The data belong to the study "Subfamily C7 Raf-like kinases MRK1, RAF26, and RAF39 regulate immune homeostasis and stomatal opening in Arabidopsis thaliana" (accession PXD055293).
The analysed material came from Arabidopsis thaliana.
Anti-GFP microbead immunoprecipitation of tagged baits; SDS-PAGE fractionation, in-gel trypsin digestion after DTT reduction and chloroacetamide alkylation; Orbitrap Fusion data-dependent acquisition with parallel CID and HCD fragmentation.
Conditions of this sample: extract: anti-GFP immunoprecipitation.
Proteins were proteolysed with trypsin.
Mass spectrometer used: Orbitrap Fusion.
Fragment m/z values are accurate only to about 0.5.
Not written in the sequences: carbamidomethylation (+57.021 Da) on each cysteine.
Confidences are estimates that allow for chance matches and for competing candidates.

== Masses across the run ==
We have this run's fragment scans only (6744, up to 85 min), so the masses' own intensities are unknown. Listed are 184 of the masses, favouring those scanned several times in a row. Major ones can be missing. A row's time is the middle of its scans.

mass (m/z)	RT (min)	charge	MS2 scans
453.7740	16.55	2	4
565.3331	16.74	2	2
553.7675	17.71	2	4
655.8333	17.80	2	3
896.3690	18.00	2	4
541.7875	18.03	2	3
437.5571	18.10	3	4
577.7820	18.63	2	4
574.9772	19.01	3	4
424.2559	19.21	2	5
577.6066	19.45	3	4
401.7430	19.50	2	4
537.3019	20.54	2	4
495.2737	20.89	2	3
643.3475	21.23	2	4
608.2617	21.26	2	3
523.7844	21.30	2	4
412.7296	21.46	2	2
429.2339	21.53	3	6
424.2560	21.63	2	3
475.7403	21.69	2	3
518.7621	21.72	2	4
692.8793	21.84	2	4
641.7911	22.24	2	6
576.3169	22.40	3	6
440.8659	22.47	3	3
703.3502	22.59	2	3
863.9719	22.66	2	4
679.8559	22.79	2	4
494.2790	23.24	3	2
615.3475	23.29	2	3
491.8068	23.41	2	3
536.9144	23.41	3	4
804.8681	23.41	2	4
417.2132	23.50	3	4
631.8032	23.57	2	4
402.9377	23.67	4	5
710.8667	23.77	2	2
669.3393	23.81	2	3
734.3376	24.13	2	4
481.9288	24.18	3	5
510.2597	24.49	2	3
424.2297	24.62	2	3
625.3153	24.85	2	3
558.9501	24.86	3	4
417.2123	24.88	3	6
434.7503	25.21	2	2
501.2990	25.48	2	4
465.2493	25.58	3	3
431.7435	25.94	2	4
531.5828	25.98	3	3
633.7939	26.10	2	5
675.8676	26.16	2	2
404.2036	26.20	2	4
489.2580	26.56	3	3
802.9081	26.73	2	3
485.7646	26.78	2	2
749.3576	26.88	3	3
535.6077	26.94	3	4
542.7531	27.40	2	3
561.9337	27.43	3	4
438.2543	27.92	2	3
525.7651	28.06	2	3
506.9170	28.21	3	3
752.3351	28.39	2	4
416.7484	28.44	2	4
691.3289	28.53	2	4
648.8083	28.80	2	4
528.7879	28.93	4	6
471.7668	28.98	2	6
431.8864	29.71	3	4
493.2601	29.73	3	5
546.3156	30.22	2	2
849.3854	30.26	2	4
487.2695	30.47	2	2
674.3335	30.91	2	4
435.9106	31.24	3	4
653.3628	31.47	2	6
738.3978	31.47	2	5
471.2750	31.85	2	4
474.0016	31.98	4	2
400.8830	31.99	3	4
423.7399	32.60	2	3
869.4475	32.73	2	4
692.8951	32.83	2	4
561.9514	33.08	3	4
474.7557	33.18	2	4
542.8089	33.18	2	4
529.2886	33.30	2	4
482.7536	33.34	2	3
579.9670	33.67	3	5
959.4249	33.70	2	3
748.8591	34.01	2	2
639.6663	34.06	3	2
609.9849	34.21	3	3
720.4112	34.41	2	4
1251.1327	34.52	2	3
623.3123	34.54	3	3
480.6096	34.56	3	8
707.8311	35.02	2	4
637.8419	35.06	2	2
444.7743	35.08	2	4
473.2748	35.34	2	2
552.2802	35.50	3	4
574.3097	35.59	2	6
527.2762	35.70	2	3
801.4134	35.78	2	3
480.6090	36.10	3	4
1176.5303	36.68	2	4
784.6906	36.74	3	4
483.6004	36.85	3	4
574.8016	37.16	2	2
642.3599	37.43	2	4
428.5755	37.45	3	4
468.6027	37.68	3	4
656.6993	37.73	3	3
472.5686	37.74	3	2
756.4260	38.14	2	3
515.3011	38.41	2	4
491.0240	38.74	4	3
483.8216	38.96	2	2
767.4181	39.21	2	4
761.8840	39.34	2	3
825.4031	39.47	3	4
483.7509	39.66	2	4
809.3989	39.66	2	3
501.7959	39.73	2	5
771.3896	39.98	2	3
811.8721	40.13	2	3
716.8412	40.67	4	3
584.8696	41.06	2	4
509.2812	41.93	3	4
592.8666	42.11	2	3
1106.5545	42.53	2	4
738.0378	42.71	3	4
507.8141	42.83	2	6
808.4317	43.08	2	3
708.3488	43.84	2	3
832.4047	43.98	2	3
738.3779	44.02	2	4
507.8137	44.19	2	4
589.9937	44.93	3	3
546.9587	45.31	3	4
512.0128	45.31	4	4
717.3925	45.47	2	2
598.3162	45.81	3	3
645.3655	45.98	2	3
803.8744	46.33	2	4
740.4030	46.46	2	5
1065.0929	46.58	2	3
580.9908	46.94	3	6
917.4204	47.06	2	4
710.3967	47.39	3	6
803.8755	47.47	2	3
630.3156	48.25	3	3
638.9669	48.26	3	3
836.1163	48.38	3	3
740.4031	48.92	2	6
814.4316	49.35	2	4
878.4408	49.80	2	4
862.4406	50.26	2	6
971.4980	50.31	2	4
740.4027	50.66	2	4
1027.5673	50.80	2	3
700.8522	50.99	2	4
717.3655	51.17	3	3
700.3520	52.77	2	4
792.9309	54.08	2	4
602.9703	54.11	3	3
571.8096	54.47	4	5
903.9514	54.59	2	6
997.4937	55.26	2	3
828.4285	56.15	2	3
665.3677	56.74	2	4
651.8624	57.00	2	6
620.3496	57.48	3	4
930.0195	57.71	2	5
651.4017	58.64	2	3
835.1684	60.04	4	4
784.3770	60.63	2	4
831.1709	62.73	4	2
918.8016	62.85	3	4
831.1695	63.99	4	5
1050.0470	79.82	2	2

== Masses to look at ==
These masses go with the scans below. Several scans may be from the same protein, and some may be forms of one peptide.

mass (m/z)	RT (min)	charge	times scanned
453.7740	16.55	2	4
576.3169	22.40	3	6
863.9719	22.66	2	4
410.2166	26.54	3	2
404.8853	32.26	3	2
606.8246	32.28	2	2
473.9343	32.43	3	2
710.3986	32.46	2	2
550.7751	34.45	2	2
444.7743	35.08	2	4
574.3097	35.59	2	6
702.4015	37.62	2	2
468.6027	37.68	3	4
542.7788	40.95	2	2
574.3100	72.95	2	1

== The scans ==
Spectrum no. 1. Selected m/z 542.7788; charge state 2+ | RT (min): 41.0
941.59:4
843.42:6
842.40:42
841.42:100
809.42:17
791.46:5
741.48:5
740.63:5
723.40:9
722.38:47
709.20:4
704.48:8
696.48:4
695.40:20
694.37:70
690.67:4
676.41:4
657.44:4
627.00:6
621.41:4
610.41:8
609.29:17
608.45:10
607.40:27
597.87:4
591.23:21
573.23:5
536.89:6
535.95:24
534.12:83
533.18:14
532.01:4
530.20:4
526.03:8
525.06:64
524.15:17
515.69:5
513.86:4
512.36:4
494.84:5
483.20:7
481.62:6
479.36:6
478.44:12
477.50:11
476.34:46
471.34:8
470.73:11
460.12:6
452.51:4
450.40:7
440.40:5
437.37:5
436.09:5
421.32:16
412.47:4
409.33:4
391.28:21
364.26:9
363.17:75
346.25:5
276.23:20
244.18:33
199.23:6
Fragment matches: 276.23 is y_2; 363.17 is y_3; 476.34 is y_4; 607.40 is y_5; 694.37 is y_6; 841.42 is y_7; 421.32 is y_7++; 470.73 is y_8++; 244.18 is b_3; 391.28 is b_4; 609.29 is b_6; 722.38 is b_7; 809.42 is b_8; 346.25 is y_3-NH3; 676.41 is y_6-H2O; 591.23 is b_6-H2O; 704.48 is b_7-H2O; 791.46 is b_8-H2O; 534.12 is p-H2O++; 364.26 is y_3 isotope; 477.50 is y_4 isotope; 608.45 is y_5 isotope; 610.41 is b_6 isotope; 695.40 is y_6 isotope; 723.40 is b_7 isotope; 842.40 is y_7 isotope
Best candidate: SGVFSMISTR
Chance of being right: 99%

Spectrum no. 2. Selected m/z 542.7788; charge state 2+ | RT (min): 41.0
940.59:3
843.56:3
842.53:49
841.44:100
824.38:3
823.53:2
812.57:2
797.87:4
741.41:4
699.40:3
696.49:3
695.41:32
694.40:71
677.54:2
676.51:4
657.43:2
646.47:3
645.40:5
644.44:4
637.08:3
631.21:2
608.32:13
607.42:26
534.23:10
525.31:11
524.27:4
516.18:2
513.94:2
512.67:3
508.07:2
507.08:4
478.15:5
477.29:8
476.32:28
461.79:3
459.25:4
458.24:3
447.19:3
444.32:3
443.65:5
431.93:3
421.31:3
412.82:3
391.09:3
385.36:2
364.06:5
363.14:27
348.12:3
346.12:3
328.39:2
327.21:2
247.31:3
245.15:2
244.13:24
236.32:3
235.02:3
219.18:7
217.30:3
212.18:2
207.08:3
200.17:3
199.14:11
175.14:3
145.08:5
The same precursor as scan 1 and at about the same time. Shared peaks include that scan's b_3, y_3, y_4, y_5, y_6 and y_7.
Fragment matches: 175.14 is y_1; 363.14 is y_3; 476.32 is y_4; 607.42 is y_5; 694.40 is y_6; 841.44 is y_7; 940.59 is y_8; 145.08 is b_2; 244.13 is b_3; 458.24 is y_4-H2O; 459.25 is y_4-NH3; 824.38 is y_7-NH3; 364.06 is y_3 isotope; 477.29 is y_4 isotope; 608.32 is y_5 isotope; 695.41 is y_6 isotope; 842.53 is y_7 isotope
Best candidate: SGVFSMISTR
Chance of being right: 99%

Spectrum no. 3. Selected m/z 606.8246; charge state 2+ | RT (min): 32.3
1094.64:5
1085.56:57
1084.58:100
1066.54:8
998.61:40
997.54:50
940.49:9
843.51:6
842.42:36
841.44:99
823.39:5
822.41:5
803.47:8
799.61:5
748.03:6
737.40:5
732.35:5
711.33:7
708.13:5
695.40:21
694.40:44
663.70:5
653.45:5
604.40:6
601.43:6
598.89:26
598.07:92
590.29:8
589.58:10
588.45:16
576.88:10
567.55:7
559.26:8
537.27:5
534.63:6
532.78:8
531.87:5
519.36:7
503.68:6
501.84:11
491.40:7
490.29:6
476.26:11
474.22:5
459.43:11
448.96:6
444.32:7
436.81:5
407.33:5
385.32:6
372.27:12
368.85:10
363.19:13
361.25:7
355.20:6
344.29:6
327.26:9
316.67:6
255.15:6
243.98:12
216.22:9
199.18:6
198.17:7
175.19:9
Relative to scan 1, the neutral mass is about 128.09 Da heavier. Recurring here: that scan's y_3, y_4, y_6 and y_7. Shifted by that mass: that scan's b_3 to 372.27 (b_4 here), b_4 to 519.36 (b_5 here), b_6 to 737.40 (b_7 here).
Fragment matches: 175.19 is y_1; 363.19 is y_3; 476.26 is y_4; 694.40 is y_6; 841.44 is y_7; 940.49 is y_8; 997.54 is y_9; 1084.58 is y_10; 216.22 is b_2; 372.27 is b_4; 519.36 is b_5; 737.40 is b_7; 590.29 is y_5-NH3; 823.39 is y_7-H2O; 1066.54 is y_10-H2O; 198.17 is b_2-H2O; 255.15 is b_3-H2O; 355.20 is b_4-NH3; 588.45 is b_6-H2O; 344.29 is a_4; 598.07 is p-H2O++; 695.40 is y_6 isotope; 842.42 is y_7 isotope; 998.61 is y_9 isotope; 1085.56 is y_10 isotope
Best candidate: KSGVFSMISTR
Chance of being right: 99%

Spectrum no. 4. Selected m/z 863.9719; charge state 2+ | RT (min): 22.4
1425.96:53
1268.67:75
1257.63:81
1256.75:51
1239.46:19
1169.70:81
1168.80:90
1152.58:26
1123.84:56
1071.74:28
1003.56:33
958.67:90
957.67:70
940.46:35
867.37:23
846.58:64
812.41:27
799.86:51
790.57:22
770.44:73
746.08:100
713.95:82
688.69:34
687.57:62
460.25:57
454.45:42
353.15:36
Fragment matches: 957.67 is y_9; 1071.74 is y_10; 1168.80 is y_11; 1425.96 is y_14; 770.44 is b_8; 867.37 is b_9; 1268.67 is b_13; 454.45 is b_5-H2O; 1169.70 is y_11 isotope
Best candidate: LSTGLSPNPATTKPQSK
Chance of being right: 99%

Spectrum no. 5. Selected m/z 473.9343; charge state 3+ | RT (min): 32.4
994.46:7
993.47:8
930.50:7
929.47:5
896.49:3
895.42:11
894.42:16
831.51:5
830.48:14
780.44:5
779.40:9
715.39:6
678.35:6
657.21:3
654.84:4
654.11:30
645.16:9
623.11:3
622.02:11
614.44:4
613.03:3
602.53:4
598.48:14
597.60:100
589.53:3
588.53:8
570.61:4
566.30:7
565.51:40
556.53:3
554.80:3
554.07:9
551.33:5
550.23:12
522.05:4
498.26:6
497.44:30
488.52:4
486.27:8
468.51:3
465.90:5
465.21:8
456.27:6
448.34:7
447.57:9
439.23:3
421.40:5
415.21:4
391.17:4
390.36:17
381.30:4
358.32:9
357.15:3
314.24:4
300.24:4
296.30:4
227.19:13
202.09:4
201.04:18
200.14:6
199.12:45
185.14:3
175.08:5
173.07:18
Fragment matches: 175.08 is y_1; 550.23 is y_4; 678.35 is y_5; 779.40 is y_6; 390.36 is y_6++; 894.42 is y_7; 447.57 is y_7++; 993.47 is y_8; 497.44 is y_8++; 554.07 is y_9++; 597.60 is y_10++; 654.11 is y_11++; 227.19 is b_2; 314.24 is b_3; 199.12 is a_2; 551.33 is y_4 isotope; 780.44 is y_6 isotope; 895.42 is y_7 isotope
Best candidate: LLSLVDTKEVM[Oxidation]R
Chance of being right: 99%

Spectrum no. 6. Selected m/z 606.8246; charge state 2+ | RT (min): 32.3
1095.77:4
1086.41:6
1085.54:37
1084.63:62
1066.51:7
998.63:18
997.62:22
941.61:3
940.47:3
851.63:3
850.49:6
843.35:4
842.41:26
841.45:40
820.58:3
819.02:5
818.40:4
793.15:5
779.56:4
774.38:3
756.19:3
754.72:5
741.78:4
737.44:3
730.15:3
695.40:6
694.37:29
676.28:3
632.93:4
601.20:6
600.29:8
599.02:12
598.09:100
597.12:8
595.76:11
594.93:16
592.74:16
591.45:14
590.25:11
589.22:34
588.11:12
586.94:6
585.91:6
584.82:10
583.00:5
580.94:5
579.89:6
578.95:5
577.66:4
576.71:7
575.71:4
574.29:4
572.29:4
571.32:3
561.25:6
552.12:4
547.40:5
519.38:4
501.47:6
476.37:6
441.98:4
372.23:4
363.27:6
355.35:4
The same precursor as scan 3 and at about the same time. The peaks in common include that scan's b_7, y_3, y_4, y_6, y_7, y_8, y_9 and y_10.
Fragment matches: 363.27 is y_3; 476.37 is y_4; 694.37 is y_6; 841.45 is y_7; 940.47 is y_8; 997.62 is y_9; 1084.63 is y_10; 372.23 is b_4; 519.38 is b_5; 737.44 is b_7; 850.49 is b_8; 1066.51 is y_10-H2O; 355.35 is b_4-NH3; 598.09 is p-H2O++; 695.40 is y_6 isotope; 842.41 is y_7 isotope; 851.63 is b_8 isotope; 1085.54 is y_10 isotope
Best candidate: KSGVFSMISTR
Chance of being right: 99%

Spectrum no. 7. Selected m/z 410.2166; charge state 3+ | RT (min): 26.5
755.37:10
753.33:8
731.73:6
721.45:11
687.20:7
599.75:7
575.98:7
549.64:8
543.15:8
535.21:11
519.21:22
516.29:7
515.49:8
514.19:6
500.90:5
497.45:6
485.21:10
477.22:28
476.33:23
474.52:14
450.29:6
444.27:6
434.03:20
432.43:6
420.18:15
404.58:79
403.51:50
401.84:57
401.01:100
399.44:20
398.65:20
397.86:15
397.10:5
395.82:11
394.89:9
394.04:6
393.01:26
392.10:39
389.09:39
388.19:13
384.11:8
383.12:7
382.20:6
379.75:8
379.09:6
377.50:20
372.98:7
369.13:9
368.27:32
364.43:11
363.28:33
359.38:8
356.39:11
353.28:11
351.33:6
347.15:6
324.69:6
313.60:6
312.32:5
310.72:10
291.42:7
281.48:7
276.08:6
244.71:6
Relative to scan 3, the neutral mass is about 15.99 Da heavier. The peaks in common include that scan's y_3 and y_4. Moved by the same mass: that scan's b_7 to 753.33.
Fragment matches: 276.08 is y_2; 363.28 is y_3; 476.33 is y_4; 312.32 is y_5++; 753.33 is b_7; 377.50 is b_7++; 434.03 is b_8++; 477.22 is b_9++; 368.27 is b_7-H2O++; 404.58 is p-H2O+++; 364.43 is y_3 isotope
Best candidate: KSGVFSM[Oxidation]ISTR
Chance of being right: 85%

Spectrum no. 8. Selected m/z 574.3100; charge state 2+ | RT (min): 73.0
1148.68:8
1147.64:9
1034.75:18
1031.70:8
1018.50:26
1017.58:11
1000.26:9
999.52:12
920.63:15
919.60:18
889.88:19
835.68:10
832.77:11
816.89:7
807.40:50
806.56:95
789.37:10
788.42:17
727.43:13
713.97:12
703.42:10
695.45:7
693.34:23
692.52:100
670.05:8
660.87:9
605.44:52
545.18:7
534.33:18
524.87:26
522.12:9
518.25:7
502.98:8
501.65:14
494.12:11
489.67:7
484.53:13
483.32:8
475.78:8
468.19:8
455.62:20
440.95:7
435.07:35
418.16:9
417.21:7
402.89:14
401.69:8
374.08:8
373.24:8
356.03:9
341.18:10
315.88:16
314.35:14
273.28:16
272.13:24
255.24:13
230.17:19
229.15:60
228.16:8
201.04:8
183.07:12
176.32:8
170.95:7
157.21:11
Fragment matches: 272.13 is y_2; 435.07 is y_3; 534.33 is y_4; 605.44 is y_5; 692.52 is y_6; 806.56 is y_7; 919.60 is y_8; 1034.75 is y_9; 518.25 is y_9++; 229.15 is b_2; 157.21 is y_1-H2O; 255.24 is y_2-NH3; 417.21 is y_3-H2O; 788.42 is y_7-H2O; 1017.58 is y_9-NH3; 695.45 is b_7-H2O; 201.04 is a_2; 314.35 is a_3; 693.34 is y_6 isotope; 789.37 is y_7-H2O isotope; 807.40 is y_7 isotope
Best candidate: IDINSAVYPR
Chance of being right: 99%

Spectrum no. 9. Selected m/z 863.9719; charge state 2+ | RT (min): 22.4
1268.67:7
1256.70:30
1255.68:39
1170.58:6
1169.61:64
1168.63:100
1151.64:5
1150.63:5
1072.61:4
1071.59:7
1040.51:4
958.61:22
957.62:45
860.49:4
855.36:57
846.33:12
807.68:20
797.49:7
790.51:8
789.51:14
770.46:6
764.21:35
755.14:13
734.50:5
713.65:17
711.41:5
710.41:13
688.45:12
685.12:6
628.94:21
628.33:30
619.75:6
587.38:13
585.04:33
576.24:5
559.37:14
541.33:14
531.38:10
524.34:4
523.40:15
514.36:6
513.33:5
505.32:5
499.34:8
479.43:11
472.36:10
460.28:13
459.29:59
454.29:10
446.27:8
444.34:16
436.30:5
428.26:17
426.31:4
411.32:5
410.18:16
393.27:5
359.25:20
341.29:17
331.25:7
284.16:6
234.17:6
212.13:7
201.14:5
Same precursor as scan 4 and at about the same time. The peaks in common include that scan's b_8, b_13, y_9, y_10 and y_11.
Fragment matches: 234.17 is y_2; 459.29 is y_4; 587.38 is y_5; 688.45 is y_6; 789.51 is y_7; 860.49 is y_8; 957.62 is y_9; 479.43 is y_9++; 1071.59 is y_10; 1168.63 is y_11; 585.04 is y_11++; 1255.68 is y_12; 685.12 is y_13++; 713.65 is y_14++; 764.21 is y_15++; 807.68 is y_16++; 201.14 is b_2; 359.25 is b_4; 472.36 is b_5; 559.37 is b_6; 770.46 is b_8; 1268.67 is b_13; 1150.63 is y_11-H2O; 1151.64 is y_11-NH3; 755.14 is y_15-H2O++; 284.16 is b_3-H2O; 341.29 is b_4-H2O; 454.29 is b_5-H2O; 541.33 is b_6-H2O; 331.25 is a_4; 444.34 is a_5; 531.38 is a_6; 628.33 is y_12++ or a_7; 855.36 is p-H2O++; 460.28 is y_4 isotope; 790.51 is y_7 isotope; 958.61 is y_9 isotope; 1072.61 is y_10 isotope; 1169.61 is y_11 isotope; 1256.70 is y_12 isotope
Best candidate: LSTGLSPNPATTKPQSK
Chance of being right: 99%

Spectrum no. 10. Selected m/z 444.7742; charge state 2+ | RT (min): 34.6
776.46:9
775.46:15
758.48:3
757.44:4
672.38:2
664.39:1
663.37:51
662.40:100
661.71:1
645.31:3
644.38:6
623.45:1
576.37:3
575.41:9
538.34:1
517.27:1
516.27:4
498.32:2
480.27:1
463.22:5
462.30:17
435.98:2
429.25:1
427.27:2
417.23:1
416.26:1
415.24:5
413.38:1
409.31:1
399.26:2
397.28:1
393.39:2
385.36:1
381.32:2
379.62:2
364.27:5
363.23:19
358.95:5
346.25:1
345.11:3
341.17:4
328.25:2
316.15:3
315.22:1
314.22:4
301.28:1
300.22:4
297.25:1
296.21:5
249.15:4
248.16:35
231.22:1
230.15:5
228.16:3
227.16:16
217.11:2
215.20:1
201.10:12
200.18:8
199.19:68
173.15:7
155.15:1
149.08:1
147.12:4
Compared with scan 5, this peptide measures about 531.25 Da lighter. Shared peaks include scan 5's b_2 and b_3. Shifted by that mass: that scan's y_5 to 147.12 (y_1 here), y_6 to 248.16 (y_2 here), y_7 to 363.23 (y_3 here), y_8 to 462.30 (y_4 here).
Fragment matches: 147.12 is y_1; 248.16 is y_2; 363.23 is y_3; 462.30 is y_4; 575.41 is y_5; 662.40 is y_6; 775.46 is y_7; 227.16 is b_2; 314.22 is b_3; 230.15 is y_2-H2O; 345.11 is y_3-H2O; 644.38 is y_6-H2O; 757.44 is y_7-H2O; 296.21 is b_3-H2O; 199.19 is a_2; 364.27 is y_3 isotope; 463.22 is y_4 isotope; 576.37 is y_5 isotope; 663.37 is y_6 isotope; 776.46 is y_7 isotope
Best candidate: LLSLVDTK
Chance of being right: 99%

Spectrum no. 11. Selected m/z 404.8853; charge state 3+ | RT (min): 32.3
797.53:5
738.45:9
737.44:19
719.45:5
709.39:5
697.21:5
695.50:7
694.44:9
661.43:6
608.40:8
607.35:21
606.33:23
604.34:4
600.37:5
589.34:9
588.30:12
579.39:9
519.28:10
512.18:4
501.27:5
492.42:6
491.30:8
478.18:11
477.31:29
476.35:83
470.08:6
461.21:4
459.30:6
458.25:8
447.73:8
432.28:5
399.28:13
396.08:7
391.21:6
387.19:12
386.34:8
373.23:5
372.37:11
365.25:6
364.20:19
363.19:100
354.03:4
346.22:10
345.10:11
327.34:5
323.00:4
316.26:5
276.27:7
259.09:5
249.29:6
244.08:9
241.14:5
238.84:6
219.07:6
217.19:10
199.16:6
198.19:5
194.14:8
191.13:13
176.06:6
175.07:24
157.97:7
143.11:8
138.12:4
The same neutral mass as scan 3, at another charge and at about the same time. Shared peaks include that scan's b_4, b_5, b_7, y_1, y_3, y_4 and y_6.
Fragment matches: 175.07 is y_1; 276.27 is y_2; 363.19 is y_3; 476.35 is y_4; 694.44 is y_6; 372.37 is b_4; 519.28 is b_5; 606.33 is b_6; 737.44 is b_7; 458.25 is y_4-H2O; 198.19 is b_2-H2O; 199.16 is b_2-NH3; 501.27 is b_5-H2O; 588.30 is b_6-H2O; 399.28 is p-H2O+++; 364.20 is y_3 isotope; 477.31 is y_4 isotope; 738.45 is b_7 isotope
Best candidate: KSGVFSMISTR
Chance of being right: 99%

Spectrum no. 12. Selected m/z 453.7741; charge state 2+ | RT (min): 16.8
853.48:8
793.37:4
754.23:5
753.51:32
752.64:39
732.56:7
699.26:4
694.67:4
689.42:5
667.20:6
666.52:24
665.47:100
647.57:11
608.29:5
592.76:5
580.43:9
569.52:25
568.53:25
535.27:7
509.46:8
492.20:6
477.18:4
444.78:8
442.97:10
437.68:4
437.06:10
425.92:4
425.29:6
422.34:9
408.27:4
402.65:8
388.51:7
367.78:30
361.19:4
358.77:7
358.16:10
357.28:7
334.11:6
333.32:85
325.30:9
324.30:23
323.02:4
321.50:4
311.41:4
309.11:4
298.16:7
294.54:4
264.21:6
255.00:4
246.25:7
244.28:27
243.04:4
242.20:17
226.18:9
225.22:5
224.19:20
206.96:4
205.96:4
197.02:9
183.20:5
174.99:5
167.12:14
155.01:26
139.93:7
Fragment matches: 244.28 is y_2; 568.53 is y_5; 665.47 is y_6; 333.32 is y_6++; 752.64 is y_7; 155.01 is b_2; 242.20 is b_3; 535.27 is b_6; 226.18 is y_2-H2O; 224.19 is b_3-H2O; 666.52 is y_6 isotope
Best candidate: GPSPPVKPK
Chance of being right: 99%

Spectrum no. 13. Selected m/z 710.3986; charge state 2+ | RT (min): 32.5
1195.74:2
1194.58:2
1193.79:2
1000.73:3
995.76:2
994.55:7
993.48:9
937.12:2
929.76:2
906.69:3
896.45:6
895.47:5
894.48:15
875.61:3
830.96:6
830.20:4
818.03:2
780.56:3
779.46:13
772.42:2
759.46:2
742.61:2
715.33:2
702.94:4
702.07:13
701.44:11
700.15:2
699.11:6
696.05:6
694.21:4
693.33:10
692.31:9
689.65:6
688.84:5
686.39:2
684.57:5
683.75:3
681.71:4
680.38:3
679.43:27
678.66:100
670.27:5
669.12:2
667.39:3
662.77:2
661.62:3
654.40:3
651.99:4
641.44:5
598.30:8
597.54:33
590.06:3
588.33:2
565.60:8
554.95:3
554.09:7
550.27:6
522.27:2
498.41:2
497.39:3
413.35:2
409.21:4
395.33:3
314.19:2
Same neutral mass as scan 5, at another charge and at about the same time. Shared peaks include scan 5's b_3, y_4, y_6, y_7, y_8, y_8++ and y_10++.
Fragment matches: 550.27 is y_4; 779.46 is y_6; 894.48 is y_7; 993.48 is y_8; 497.39 is y_8++; 1193.79 is y_10; 597.54 is y_10++; 314.19 is b_3; 641.44 is b_6; 701.44 is p-H2O++; 780.56 is y_6 isotope; 895.47 is y_7 isotope
Best candidate: LLSLVDTKEVM[Oxidation]R
Chance of being right: 99%

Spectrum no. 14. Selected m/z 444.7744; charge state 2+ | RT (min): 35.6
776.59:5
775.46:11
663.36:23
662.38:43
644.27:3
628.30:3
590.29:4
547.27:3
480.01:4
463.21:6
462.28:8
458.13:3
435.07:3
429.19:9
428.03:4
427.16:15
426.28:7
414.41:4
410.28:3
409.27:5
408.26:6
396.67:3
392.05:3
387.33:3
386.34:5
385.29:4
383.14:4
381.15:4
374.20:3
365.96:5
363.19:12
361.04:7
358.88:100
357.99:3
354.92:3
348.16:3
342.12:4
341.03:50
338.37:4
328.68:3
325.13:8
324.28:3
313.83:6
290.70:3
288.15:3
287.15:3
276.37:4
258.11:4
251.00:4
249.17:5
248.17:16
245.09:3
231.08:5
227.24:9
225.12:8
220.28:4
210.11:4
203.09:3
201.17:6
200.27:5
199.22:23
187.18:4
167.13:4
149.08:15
Same precursor as scan 10. Shared peaks include scan 10's b_2, y_2, y_3, y_4, y_6 and y_7.
Fragment matches: 248.17 is y_2; 363.19 is y_3; 462.28 is y_4; 662.38 is y_6; 775.46 is y_7; 227.24 is b_2; 427.16 is b_4; 199.22 is a_2; 428.03 is b_4 isotope; 663.36 is y_6 isotope; 776.59 is y_7 isotope
Best candidate: LLSLVDTK
Chance of being right: 95%

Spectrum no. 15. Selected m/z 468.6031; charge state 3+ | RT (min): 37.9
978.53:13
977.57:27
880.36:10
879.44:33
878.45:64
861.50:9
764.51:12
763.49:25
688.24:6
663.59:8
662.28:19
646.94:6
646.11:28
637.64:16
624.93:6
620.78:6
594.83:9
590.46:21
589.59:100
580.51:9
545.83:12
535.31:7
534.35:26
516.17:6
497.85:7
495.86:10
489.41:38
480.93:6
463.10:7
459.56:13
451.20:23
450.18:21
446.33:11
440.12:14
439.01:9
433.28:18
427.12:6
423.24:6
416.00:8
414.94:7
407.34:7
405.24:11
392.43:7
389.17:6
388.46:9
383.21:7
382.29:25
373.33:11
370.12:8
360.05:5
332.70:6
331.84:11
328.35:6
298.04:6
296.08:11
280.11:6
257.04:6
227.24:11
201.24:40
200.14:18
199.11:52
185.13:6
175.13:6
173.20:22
Against scan 5, the neutral mass is about 15.99 Da lighter. Shared peaks include that scan's b_2 and y_1. Shifted by that mass, divided by the ion's charge: that scan's y_4 to 534.35, y_5 to 662.28, y_6 to 763.49, y_6++ to 382.29, y_7 to 878.45.
Fragment matches: 175.13 is y_1; 405.24 is y_3; 534.35 is y_4; 662.28 is y_5; 331.84 is y_5++; 763.49 is y_6; 382.29 is y_6++; 878.45 is y_7; 440.12 is y_7++; 977.57 is y_8; 489.41 is y_8++; 545.83 is y_9++; 589.59 is y_10++; 646.11 is y_11++; 227.24 is b_2; 373.33 is y_6-H2O++; 861.50 is y_7-NH3; 580.51 is y_10-H2O++; 199.11 is a_2; 535.31 is y_4 isotope; 764.51 is y_6 isotope; 879.44 is y_7 isotope; 978.53 is y_8 isotope
Best candidate: LLSLVDTKEVMR
Chance of being right: 99%

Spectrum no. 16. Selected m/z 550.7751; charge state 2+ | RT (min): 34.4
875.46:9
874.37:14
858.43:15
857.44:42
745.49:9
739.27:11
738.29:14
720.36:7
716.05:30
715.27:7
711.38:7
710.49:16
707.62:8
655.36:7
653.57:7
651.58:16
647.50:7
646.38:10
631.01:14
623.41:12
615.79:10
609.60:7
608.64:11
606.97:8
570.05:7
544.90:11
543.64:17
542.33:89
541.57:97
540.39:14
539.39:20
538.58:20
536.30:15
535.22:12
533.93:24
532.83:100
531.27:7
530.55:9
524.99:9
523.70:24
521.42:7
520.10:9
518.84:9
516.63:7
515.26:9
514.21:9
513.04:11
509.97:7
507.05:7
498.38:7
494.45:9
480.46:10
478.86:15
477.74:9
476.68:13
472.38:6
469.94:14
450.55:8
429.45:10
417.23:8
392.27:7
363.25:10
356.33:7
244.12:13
Against scan 1, this peptide measures about 15.99 Da heavier. The peaks in common include that scan's b_3 and y_3. Moved by the same mass, divided by the ion's charge: scan 1's b_7 to 738.29, y_5 to 623.41, y_6 to 710.49, y_7 to 857.44, y_7++ to 429.45.
Fragment matches: 363.25 is y_3; 623.41 is y_5; 710.49 is y_6; 857.44 is y_7; 429.45 is y_7++; 478.86 is y_8++; 244.12 is b_3; 738.29 is b_7; 720.36 is b_7-H2O; 541.57 is p-H2O++; 711.38 is y_6 isotope; 858.43 is y_7 isotope
Best candidate: SGVFSM[Oxidation]ISTR
Chance of being right: 99%

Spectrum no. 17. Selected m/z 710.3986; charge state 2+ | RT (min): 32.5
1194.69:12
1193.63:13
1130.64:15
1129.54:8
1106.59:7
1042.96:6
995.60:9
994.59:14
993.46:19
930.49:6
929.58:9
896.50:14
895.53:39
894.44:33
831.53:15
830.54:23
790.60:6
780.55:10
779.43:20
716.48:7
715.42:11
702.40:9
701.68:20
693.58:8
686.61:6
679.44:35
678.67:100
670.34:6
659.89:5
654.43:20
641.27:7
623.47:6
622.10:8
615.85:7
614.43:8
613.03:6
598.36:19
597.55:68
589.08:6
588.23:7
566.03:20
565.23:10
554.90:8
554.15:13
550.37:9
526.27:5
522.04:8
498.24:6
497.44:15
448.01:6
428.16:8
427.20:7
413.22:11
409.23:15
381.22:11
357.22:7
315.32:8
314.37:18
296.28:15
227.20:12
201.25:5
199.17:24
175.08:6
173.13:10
The same precursor as scan 13 and at about the same time. Shared peaks include scan 13's b_6, y_4, y_6, y_7, y_8, y_8++, y_10 and y_10++.
Fragment matches: 175.08 is y_1; 550.37 is y_4; 779.43 is y_6; 894.44 is y_7; 993.46 is y_8; 497.44 is y_8++; 1106.59 is y_9; 1193.63 is y_10; 597.55 is y_10++; 227.20 is b_2; 314.37 is b_3; 526.27 is b_5; 641.27 is b_6; 381.22 is y_6-H2O++; 296.28 is b_3-H2O; 409.23 is b_4-H2O; 199.17 is a_2; 701.68 is p-H2O++; 780.55 is y_6 isotope; 994.59 is y_8 isotope; 1194.69 is y_10 isotope
Best candidate: LLSLVDTKEVM[Oxidation]R
Chance of being right: 99%

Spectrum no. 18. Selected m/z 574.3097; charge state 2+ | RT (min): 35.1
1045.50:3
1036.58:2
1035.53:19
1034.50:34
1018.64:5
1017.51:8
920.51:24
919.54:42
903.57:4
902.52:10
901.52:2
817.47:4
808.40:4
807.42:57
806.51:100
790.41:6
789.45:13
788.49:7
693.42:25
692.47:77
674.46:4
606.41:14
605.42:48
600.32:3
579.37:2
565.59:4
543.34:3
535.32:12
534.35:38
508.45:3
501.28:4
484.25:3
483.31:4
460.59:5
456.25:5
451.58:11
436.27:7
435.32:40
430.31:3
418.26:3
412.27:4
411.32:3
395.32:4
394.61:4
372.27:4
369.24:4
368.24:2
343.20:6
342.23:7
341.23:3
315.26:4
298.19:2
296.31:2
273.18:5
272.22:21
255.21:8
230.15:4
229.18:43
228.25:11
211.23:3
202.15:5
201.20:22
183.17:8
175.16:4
Same precursor as scan 8, but 38 min earlier. Shared peaks include scan 8's y_2, y_3, y_4, y_5, y_6, y_7, y_8 and y_9.
Fragment matches: 175.16 is y_1; 272.22 is y_2; 435.32 is y_3; 534.35 is y_4; 605.42 is y_5; 692.47 is y_6; 806.51 is y_7; 919.54 is y_8; 1034.50 is y_9; 229.18 is b_2; 342.23 is b_3; 456.25 is b_4; 543.34 is b_5; 255.21 is y_2-NH3; 418.26 is y_3-NH3; 674.46 is y_6-H2O; 788.49 is y_7-H2O; 789.45 is y_7-NH3; 901.52 is y_8-H2O; 902.52 is y_8-NH3; 451.58 is y_8-H2O++; 1017.51 is y_9-NH3; 211.23 is b_2-H2O; 201.20 is a_2; 436.27 is y_3 isotope; 535.32 is y_4 isotope; 606.41 is y_5 isotope; 693.42 is y_6 isotope; 790.41 is y_7-NH3 isotope; 807.42 is y_7 isotope; 903.57 is y_8-NH3 isotope; 920.51 is y_8 isotope; 1018.64 is y_9-NH3 isotope; 1035.53 is y_9 isotope
Best candidate: IDINSAVYPR
Chance of being right: 99%

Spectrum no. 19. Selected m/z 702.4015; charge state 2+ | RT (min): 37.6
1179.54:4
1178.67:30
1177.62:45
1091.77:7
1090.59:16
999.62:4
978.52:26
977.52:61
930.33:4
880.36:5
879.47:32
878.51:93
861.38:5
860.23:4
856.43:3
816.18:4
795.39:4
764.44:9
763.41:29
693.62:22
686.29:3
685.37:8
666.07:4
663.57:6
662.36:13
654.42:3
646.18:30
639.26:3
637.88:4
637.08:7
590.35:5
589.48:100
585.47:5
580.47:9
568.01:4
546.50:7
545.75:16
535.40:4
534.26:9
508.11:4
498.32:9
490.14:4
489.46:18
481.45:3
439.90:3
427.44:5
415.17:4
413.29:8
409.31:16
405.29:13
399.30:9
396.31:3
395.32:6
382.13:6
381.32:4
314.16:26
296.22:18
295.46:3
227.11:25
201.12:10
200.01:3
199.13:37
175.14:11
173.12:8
The same neutral mass as scan 15, at another charge and at about the same time. Shared peaks include scan 15's y_6, y_7, y_7++, y_8, y_8++, y_9++, y_10++ and y_11++.
Fragment matches: 175.14 is y_1; 405.29 is y_3; 534.26 is y_4; 662.36 is y_5; 763.41 is y_6; 878.51 is y_7; 439.90 is y_7++; 977.52 is y_8; 489.46 is y_8++; 1090.59 is y_9; 545.75 is y_9++; 1177.62 is y_10; 589.48 is y_10++; 646.18 is y_11++; 227.11 is b_2; 314.16 is b_3; 999.62 is b_9; 861.38 is y_7-NH3; 580.47 is y_10-H2O++; 296.22 is b_3-H2O; 409.31 is b_4-H2O; 199.13 is a_2; 399.30 is a_4; 498.32 is a_5; 693.62 is p-H2O++; 535.40 is y_4 isotope; 764.44 is y_6 isotope; 879.47 is y_7 isotope; 978.52 is y_8 isotope; 1091.77 is y_9 isotope; 1178.67 is y_10 isotope
Best candidate: LLSLVDTKEVMR
Chance of being right: 99%

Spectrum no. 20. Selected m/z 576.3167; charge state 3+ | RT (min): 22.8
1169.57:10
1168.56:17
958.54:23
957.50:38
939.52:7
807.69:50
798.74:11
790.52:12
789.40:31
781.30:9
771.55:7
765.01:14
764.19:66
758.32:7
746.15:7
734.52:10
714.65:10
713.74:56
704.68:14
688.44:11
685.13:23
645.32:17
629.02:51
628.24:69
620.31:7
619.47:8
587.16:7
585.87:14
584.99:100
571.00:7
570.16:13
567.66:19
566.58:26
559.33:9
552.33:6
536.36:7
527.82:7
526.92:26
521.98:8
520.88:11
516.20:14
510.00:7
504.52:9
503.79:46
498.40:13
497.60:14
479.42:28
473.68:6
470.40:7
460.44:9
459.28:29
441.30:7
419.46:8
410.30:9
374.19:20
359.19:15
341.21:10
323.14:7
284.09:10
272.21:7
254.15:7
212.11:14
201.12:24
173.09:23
The same neutral mass as scan 9, in a different charge state and at about the same time. Shared peaks include scan 9's y_9, y_9++, y_11, y_11++, y_13++, y_14++, y_15++ and y_16++.
Fragment matches: 459.28 is y_4; 688.44 is y_6; 789.40 is y_7; 957.50 is y_9; 479.42 is y_9++; 536.36 is y_10++; 1168.56 is y_11; 584.99 is y_11++; 628.24 is y_12++; 419.46 is y_12+++; 685.13 is y_13++; 713.74 is y_14++; 764.19 is y_15++; 807.69 is y_16++; 201.12 is b_2; 359.19 is b_4; 559.33 is b_6; 441.30 is y_4-H2O; 771.55 is y_7-H2O; 939.52 is y_9-H2O; 619.47 is y_12-H2O++; 284.09 is b_3-H2O; 341.21 is b_4-H2O; 173.09 is a_2; 460.44 is y_4 isotope; 790.52 is y_7 isotope; 958.54 is y_9 isotope; 1169.57 is y_11 isotope
Best candidate: LSTGLSPNPATTKPQSK
Chance of being right: 99%

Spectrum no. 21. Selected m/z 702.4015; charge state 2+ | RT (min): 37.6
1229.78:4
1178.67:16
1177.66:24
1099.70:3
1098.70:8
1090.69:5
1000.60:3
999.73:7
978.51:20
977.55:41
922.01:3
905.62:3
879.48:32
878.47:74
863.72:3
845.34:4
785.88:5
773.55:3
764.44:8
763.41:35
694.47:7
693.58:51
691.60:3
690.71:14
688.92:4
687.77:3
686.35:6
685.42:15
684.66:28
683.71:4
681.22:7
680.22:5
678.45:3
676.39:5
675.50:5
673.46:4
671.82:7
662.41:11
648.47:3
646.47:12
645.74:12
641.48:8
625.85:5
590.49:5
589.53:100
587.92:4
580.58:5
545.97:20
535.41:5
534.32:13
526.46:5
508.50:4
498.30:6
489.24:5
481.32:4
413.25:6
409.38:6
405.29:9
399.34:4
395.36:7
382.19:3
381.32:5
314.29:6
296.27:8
The same precursor as scan 19 and at about the same time. Recurring here: that scan's y_6, y_7, y_8, y_9, y_9++, y_10, y_10++ and y_11++.
Fragment matches: 405.29 is y_3; 534.32 is y_4; 662.41 is y_5; 763.41 is y_6; 878.47 is y_7; 977.55 is y_8; 1090.69 is y_9; 545.97 is y_9++; 1177.66 is y_10; 589.53 is y_10++; 645.74 is y_11++; 314.29 is b_3; 526.46 is b_5; 641.48 is b_6; 999.73 is b_9; 1098.70 is b_10; 1229.78 is b_11; 296.27 is b_3-H2O; 409.38 is b_4-H2O; 508.50 is b_5-H2O; 399.34 is a_4; 693.58 is p-H2O++; 535.41 is y_4 isotope; 764.44 is y_6 isotope; 879.48 is y_7 isotope; 978.51 is y_8 isotope; 1000.60 is b_9 isotope; 1099.70 is b_10 isotope; 1178.67 is y_10 isotope
Best candidate: LLSLVDTKEVMR
Chance of being right: 99%

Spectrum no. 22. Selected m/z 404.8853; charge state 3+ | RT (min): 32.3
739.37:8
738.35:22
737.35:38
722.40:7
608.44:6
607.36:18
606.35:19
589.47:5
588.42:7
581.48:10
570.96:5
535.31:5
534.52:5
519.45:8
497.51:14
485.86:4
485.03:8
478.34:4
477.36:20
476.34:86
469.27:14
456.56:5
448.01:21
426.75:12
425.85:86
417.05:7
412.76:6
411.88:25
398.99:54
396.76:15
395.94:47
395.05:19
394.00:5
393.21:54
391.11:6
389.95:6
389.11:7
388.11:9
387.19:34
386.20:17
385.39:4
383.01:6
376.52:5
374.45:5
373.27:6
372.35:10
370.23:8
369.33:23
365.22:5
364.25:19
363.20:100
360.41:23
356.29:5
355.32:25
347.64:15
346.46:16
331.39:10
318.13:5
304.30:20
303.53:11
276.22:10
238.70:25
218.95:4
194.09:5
The same precursor as scan 11 and at about the same time. Shared peaks include that scan's b_4, b_6, b_7, y_2, y_3 and y_4.
Fragment matches: 276.22 is y_2; 363.20 is y_3; 476.34 is y_4; 238.70 is y_4++; 304.30 is y_5++; 372.35 is b_4; 606.35 is b_6; 737.35 is b_7; 369.33 is b_7++; 425.85 is b_8++; 469.27 is b_9++; 360.41 is b_7-H2O++; 398.99 is p-H2O+++; 364.25 is y_3 isotope; 477.36 is y_4 isotope; 738.35 is b_7 isotope
Best candidate: KSGVFSMISTR
Chance of being right: 99%

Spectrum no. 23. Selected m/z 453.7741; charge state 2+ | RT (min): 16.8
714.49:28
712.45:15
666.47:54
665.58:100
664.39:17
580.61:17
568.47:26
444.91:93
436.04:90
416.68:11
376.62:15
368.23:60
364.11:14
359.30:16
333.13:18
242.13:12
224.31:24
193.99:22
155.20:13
Same precursor as scan 12 and at about the same time. The peaks in common include that scan's b_2, b_3, y_5 and y_6.
Fragment matches: 568.47 is y_5; 665.58 is y_6; 155.20 is b_2; 242.13 is b_3; 436.04 is b_5; 224.31 is b_3-H2O; 444.91 is p-H2O++; 666.47 is y_6 isotope
Best candidate: GPSPPVKPK
Chance of being right: 95%

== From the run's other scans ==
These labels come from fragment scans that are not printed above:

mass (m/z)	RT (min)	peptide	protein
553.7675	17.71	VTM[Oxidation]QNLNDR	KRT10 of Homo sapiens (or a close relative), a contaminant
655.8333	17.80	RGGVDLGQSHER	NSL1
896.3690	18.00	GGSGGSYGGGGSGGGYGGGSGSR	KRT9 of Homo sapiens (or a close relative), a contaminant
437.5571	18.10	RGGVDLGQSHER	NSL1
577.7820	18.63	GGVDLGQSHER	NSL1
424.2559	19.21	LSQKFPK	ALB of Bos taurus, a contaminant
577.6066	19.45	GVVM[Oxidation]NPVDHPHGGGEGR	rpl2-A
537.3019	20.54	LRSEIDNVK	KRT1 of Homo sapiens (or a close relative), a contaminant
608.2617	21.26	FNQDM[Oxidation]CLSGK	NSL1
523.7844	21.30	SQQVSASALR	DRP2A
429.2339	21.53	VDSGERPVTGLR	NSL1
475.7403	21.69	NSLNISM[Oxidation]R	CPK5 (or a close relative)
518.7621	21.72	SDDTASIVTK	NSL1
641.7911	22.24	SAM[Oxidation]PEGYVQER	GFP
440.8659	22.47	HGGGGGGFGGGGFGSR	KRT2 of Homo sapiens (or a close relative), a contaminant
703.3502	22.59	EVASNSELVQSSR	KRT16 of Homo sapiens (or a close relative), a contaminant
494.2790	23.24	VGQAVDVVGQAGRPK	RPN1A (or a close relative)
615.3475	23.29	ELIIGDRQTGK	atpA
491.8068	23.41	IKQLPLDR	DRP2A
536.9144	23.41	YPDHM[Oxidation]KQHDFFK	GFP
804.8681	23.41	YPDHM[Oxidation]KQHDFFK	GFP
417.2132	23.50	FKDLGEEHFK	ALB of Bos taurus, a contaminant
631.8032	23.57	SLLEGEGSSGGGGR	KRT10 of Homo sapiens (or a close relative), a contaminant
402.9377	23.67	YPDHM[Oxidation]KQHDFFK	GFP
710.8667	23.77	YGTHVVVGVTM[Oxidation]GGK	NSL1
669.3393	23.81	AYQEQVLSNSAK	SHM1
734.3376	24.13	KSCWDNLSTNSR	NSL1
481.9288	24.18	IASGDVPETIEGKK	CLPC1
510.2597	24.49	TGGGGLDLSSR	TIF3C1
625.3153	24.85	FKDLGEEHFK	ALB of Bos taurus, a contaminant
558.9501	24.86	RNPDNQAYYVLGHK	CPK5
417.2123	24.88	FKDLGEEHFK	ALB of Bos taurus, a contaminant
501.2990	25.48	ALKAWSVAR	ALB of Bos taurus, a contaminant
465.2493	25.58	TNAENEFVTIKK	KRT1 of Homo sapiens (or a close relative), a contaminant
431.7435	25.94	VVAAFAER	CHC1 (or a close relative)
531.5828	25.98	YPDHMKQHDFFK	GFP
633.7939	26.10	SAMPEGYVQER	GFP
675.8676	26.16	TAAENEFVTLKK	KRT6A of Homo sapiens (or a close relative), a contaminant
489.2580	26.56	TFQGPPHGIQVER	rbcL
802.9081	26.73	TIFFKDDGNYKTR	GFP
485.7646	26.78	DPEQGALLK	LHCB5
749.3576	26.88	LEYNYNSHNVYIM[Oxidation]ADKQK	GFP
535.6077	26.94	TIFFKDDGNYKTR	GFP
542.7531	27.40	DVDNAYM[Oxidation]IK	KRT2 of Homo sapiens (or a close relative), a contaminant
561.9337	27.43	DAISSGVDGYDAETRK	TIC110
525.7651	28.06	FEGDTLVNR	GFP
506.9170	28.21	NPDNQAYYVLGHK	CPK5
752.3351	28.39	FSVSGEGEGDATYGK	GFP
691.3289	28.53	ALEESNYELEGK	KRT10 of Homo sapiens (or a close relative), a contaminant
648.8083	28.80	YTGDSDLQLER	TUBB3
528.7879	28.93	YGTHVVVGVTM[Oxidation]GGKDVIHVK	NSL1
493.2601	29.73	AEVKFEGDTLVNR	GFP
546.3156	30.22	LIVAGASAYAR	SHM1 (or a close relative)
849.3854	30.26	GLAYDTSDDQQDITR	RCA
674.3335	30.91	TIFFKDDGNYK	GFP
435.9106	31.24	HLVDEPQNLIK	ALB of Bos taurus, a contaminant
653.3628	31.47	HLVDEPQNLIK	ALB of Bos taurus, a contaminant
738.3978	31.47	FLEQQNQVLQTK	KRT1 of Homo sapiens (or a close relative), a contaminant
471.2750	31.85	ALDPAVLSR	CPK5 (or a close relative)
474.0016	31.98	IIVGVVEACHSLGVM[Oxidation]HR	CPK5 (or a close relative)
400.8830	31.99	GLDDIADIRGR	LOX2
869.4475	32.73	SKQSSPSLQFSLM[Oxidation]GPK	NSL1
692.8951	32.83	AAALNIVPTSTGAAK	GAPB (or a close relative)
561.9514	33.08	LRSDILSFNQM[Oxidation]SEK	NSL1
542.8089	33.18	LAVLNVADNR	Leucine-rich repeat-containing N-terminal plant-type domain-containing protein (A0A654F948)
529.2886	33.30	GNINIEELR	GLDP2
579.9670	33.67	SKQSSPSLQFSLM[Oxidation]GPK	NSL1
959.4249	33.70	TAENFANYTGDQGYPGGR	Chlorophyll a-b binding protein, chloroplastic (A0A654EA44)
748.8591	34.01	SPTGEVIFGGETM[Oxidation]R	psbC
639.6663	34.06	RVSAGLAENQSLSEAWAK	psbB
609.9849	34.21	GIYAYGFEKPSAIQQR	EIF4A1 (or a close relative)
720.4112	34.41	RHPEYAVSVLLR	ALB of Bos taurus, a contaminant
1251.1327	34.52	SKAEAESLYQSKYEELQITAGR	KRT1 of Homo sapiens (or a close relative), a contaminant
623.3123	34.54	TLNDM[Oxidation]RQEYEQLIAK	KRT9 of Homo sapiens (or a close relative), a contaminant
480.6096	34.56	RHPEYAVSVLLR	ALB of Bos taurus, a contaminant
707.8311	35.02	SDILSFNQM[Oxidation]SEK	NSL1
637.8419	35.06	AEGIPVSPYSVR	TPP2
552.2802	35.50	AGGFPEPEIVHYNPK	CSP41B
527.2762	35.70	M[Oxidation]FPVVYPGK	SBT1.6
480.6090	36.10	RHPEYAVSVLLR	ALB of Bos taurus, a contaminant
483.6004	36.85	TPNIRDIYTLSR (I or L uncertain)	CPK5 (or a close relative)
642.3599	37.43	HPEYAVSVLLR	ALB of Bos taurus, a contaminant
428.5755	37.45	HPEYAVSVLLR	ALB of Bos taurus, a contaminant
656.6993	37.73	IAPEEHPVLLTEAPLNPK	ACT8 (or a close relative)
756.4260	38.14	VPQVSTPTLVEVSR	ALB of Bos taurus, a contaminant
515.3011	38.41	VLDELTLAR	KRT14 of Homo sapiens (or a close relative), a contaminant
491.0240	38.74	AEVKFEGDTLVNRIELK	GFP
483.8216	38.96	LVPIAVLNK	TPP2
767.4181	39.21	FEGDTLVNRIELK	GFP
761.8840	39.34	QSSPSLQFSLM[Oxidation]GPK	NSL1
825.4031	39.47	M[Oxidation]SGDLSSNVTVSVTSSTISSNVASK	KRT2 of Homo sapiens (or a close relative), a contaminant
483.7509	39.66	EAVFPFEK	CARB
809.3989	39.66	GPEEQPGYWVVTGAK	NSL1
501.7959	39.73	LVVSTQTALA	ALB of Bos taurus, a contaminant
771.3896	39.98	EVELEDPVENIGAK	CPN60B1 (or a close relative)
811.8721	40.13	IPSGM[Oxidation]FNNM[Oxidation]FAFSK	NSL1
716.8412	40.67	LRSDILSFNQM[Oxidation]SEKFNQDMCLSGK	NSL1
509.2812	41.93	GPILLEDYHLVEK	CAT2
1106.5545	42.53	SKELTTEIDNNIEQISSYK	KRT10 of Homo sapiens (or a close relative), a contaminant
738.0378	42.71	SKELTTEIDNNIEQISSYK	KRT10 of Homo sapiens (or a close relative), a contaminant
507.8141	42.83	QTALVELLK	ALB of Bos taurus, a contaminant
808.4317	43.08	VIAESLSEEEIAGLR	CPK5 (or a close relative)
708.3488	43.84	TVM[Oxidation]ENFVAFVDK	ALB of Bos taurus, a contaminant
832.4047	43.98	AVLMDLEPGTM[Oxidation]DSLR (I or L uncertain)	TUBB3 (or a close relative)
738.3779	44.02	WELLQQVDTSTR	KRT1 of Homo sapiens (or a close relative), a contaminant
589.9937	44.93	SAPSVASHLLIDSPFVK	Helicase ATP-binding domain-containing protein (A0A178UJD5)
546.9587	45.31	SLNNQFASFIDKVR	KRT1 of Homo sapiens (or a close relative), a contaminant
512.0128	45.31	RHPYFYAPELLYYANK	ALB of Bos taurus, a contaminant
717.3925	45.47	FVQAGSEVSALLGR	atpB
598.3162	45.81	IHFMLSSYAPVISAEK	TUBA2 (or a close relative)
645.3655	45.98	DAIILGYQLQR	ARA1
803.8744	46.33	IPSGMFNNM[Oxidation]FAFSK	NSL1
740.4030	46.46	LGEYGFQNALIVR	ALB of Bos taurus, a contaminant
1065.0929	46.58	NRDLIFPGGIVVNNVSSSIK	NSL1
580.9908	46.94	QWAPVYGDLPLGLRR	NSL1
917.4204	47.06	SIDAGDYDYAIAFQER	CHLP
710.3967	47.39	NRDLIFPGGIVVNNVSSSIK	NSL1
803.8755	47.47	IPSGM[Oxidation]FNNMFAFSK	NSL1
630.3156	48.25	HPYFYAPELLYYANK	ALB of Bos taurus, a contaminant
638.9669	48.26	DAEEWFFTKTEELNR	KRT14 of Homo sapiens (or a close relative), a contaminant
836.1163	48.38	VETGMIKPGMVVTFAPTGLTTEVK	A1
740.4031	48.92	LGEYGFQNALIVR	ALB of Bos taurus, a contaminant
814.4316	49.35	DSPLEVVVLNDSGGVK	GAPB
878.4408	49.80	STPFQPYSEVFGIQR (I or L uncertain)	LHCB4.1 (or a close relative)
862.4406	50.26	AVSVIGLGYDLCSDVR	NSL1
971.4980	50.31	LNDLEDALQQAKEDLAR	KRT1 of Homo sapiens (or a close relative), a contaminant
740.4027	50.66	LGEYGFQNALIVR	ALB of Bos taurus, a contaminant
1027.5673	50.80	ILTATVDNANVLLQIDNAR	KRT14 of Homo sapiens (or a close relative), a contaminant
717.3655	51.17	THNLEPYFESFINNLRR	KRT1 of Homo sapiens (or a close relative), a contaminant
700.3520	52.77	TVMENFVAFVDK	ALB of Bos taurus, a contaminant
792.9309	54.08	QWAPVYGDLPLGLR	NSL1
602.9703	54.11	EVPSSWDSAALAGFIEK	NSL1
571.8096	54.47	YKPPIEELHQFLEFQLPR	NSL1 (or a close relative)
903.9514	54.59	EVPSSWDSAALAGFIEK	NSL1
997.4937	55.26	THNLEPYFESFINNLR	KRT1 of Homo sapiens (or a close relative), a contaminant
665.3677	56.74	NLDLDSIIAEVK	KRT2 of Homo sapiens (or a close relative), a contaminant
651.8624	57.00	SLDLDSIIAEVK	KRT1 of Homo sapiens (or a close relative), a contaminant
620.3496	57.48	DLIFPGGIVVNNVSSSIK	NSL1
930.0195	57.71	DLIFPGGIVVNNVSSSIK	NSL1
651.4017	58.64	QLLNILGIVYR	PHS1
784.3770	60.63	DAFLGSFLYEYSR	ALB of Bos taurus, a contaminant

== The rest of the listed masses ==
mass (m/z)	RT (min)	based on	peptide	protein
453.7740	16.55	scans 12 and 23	GPSPPVKPK	NSL1
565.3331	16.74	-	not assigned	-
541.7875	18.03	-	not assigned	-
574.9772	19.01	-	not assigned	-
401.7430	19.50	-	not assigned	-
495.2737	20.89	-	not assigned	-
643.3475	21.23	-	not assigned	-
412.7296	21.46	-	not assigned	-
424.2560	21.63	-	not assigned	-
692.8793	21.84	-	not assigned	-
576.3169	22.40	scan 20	LSTGLSPNPATTKPQSK	NSL1
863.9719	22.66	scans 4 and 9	LSTGLSPNPATTKPQSK	NSL1
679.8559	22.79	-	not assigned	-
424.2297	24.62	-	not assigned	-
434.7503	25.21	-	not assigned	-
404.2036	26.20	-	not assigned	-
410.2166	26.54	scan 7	KSGVFSM[Oxidation]ISTR	NSL1
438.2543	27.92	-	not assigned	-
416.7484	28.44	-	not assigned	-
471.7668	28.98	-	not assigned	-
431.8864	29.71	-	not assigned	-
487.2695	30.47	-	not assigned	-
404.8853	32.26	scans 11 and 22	KSGVFSMISTR	NSL1
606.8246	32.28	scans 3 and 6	KSGVFSMISTR	NSL1
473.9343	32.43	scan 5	LLSLVDTKEVM[Oxidation]R	NSL1
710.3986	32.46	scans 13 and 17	LLSLVDTKEVM[Oxidation]R	NSL1
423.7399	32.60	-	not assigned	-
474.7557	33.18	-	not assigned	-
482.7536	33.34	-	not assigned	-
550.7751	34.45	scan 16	SGVFSM[Oxidation]ISTR	NSL1
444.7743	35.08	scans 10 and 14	LLSLVDTK	NSL1
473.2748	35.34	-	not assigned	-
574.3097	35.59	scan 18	IDINSAVYPR	NSL1
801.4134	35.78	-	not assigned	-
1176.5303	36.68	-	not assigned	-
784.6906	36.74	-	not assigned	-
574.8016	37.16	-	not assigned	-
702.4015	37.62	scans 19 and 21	LLSLVDTKEVMR	NSL1
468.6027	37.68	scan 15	LLSLVDTKEVMR	NSL1
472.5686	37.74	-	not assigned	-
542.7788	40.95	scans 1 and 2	SGVFSMISTR	NSL1
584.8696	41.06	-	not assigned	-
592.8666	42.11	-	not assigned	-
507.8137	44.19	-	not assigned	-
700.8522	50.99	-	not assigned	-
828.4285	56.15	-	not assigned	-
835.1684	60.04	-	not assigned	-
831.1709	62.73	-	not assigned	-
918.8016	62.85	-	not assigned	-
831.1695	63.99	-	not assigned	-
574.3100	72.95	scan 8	IDINSAVYPR	NSL1
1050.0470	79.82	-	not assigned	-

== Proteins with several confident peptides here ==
- Scans 1, 2, 3, 4, 5, 6, 7, 8, 9, 10, 11, 12, 13, 14, 15, 16, 17, 18, 19, 20, 21, 22 and 23: 7 peptides of MACPF domain-containing protein NSL1 (NSL1, Q9SGN6). These scans cover residues 513-571 of its 612 residues.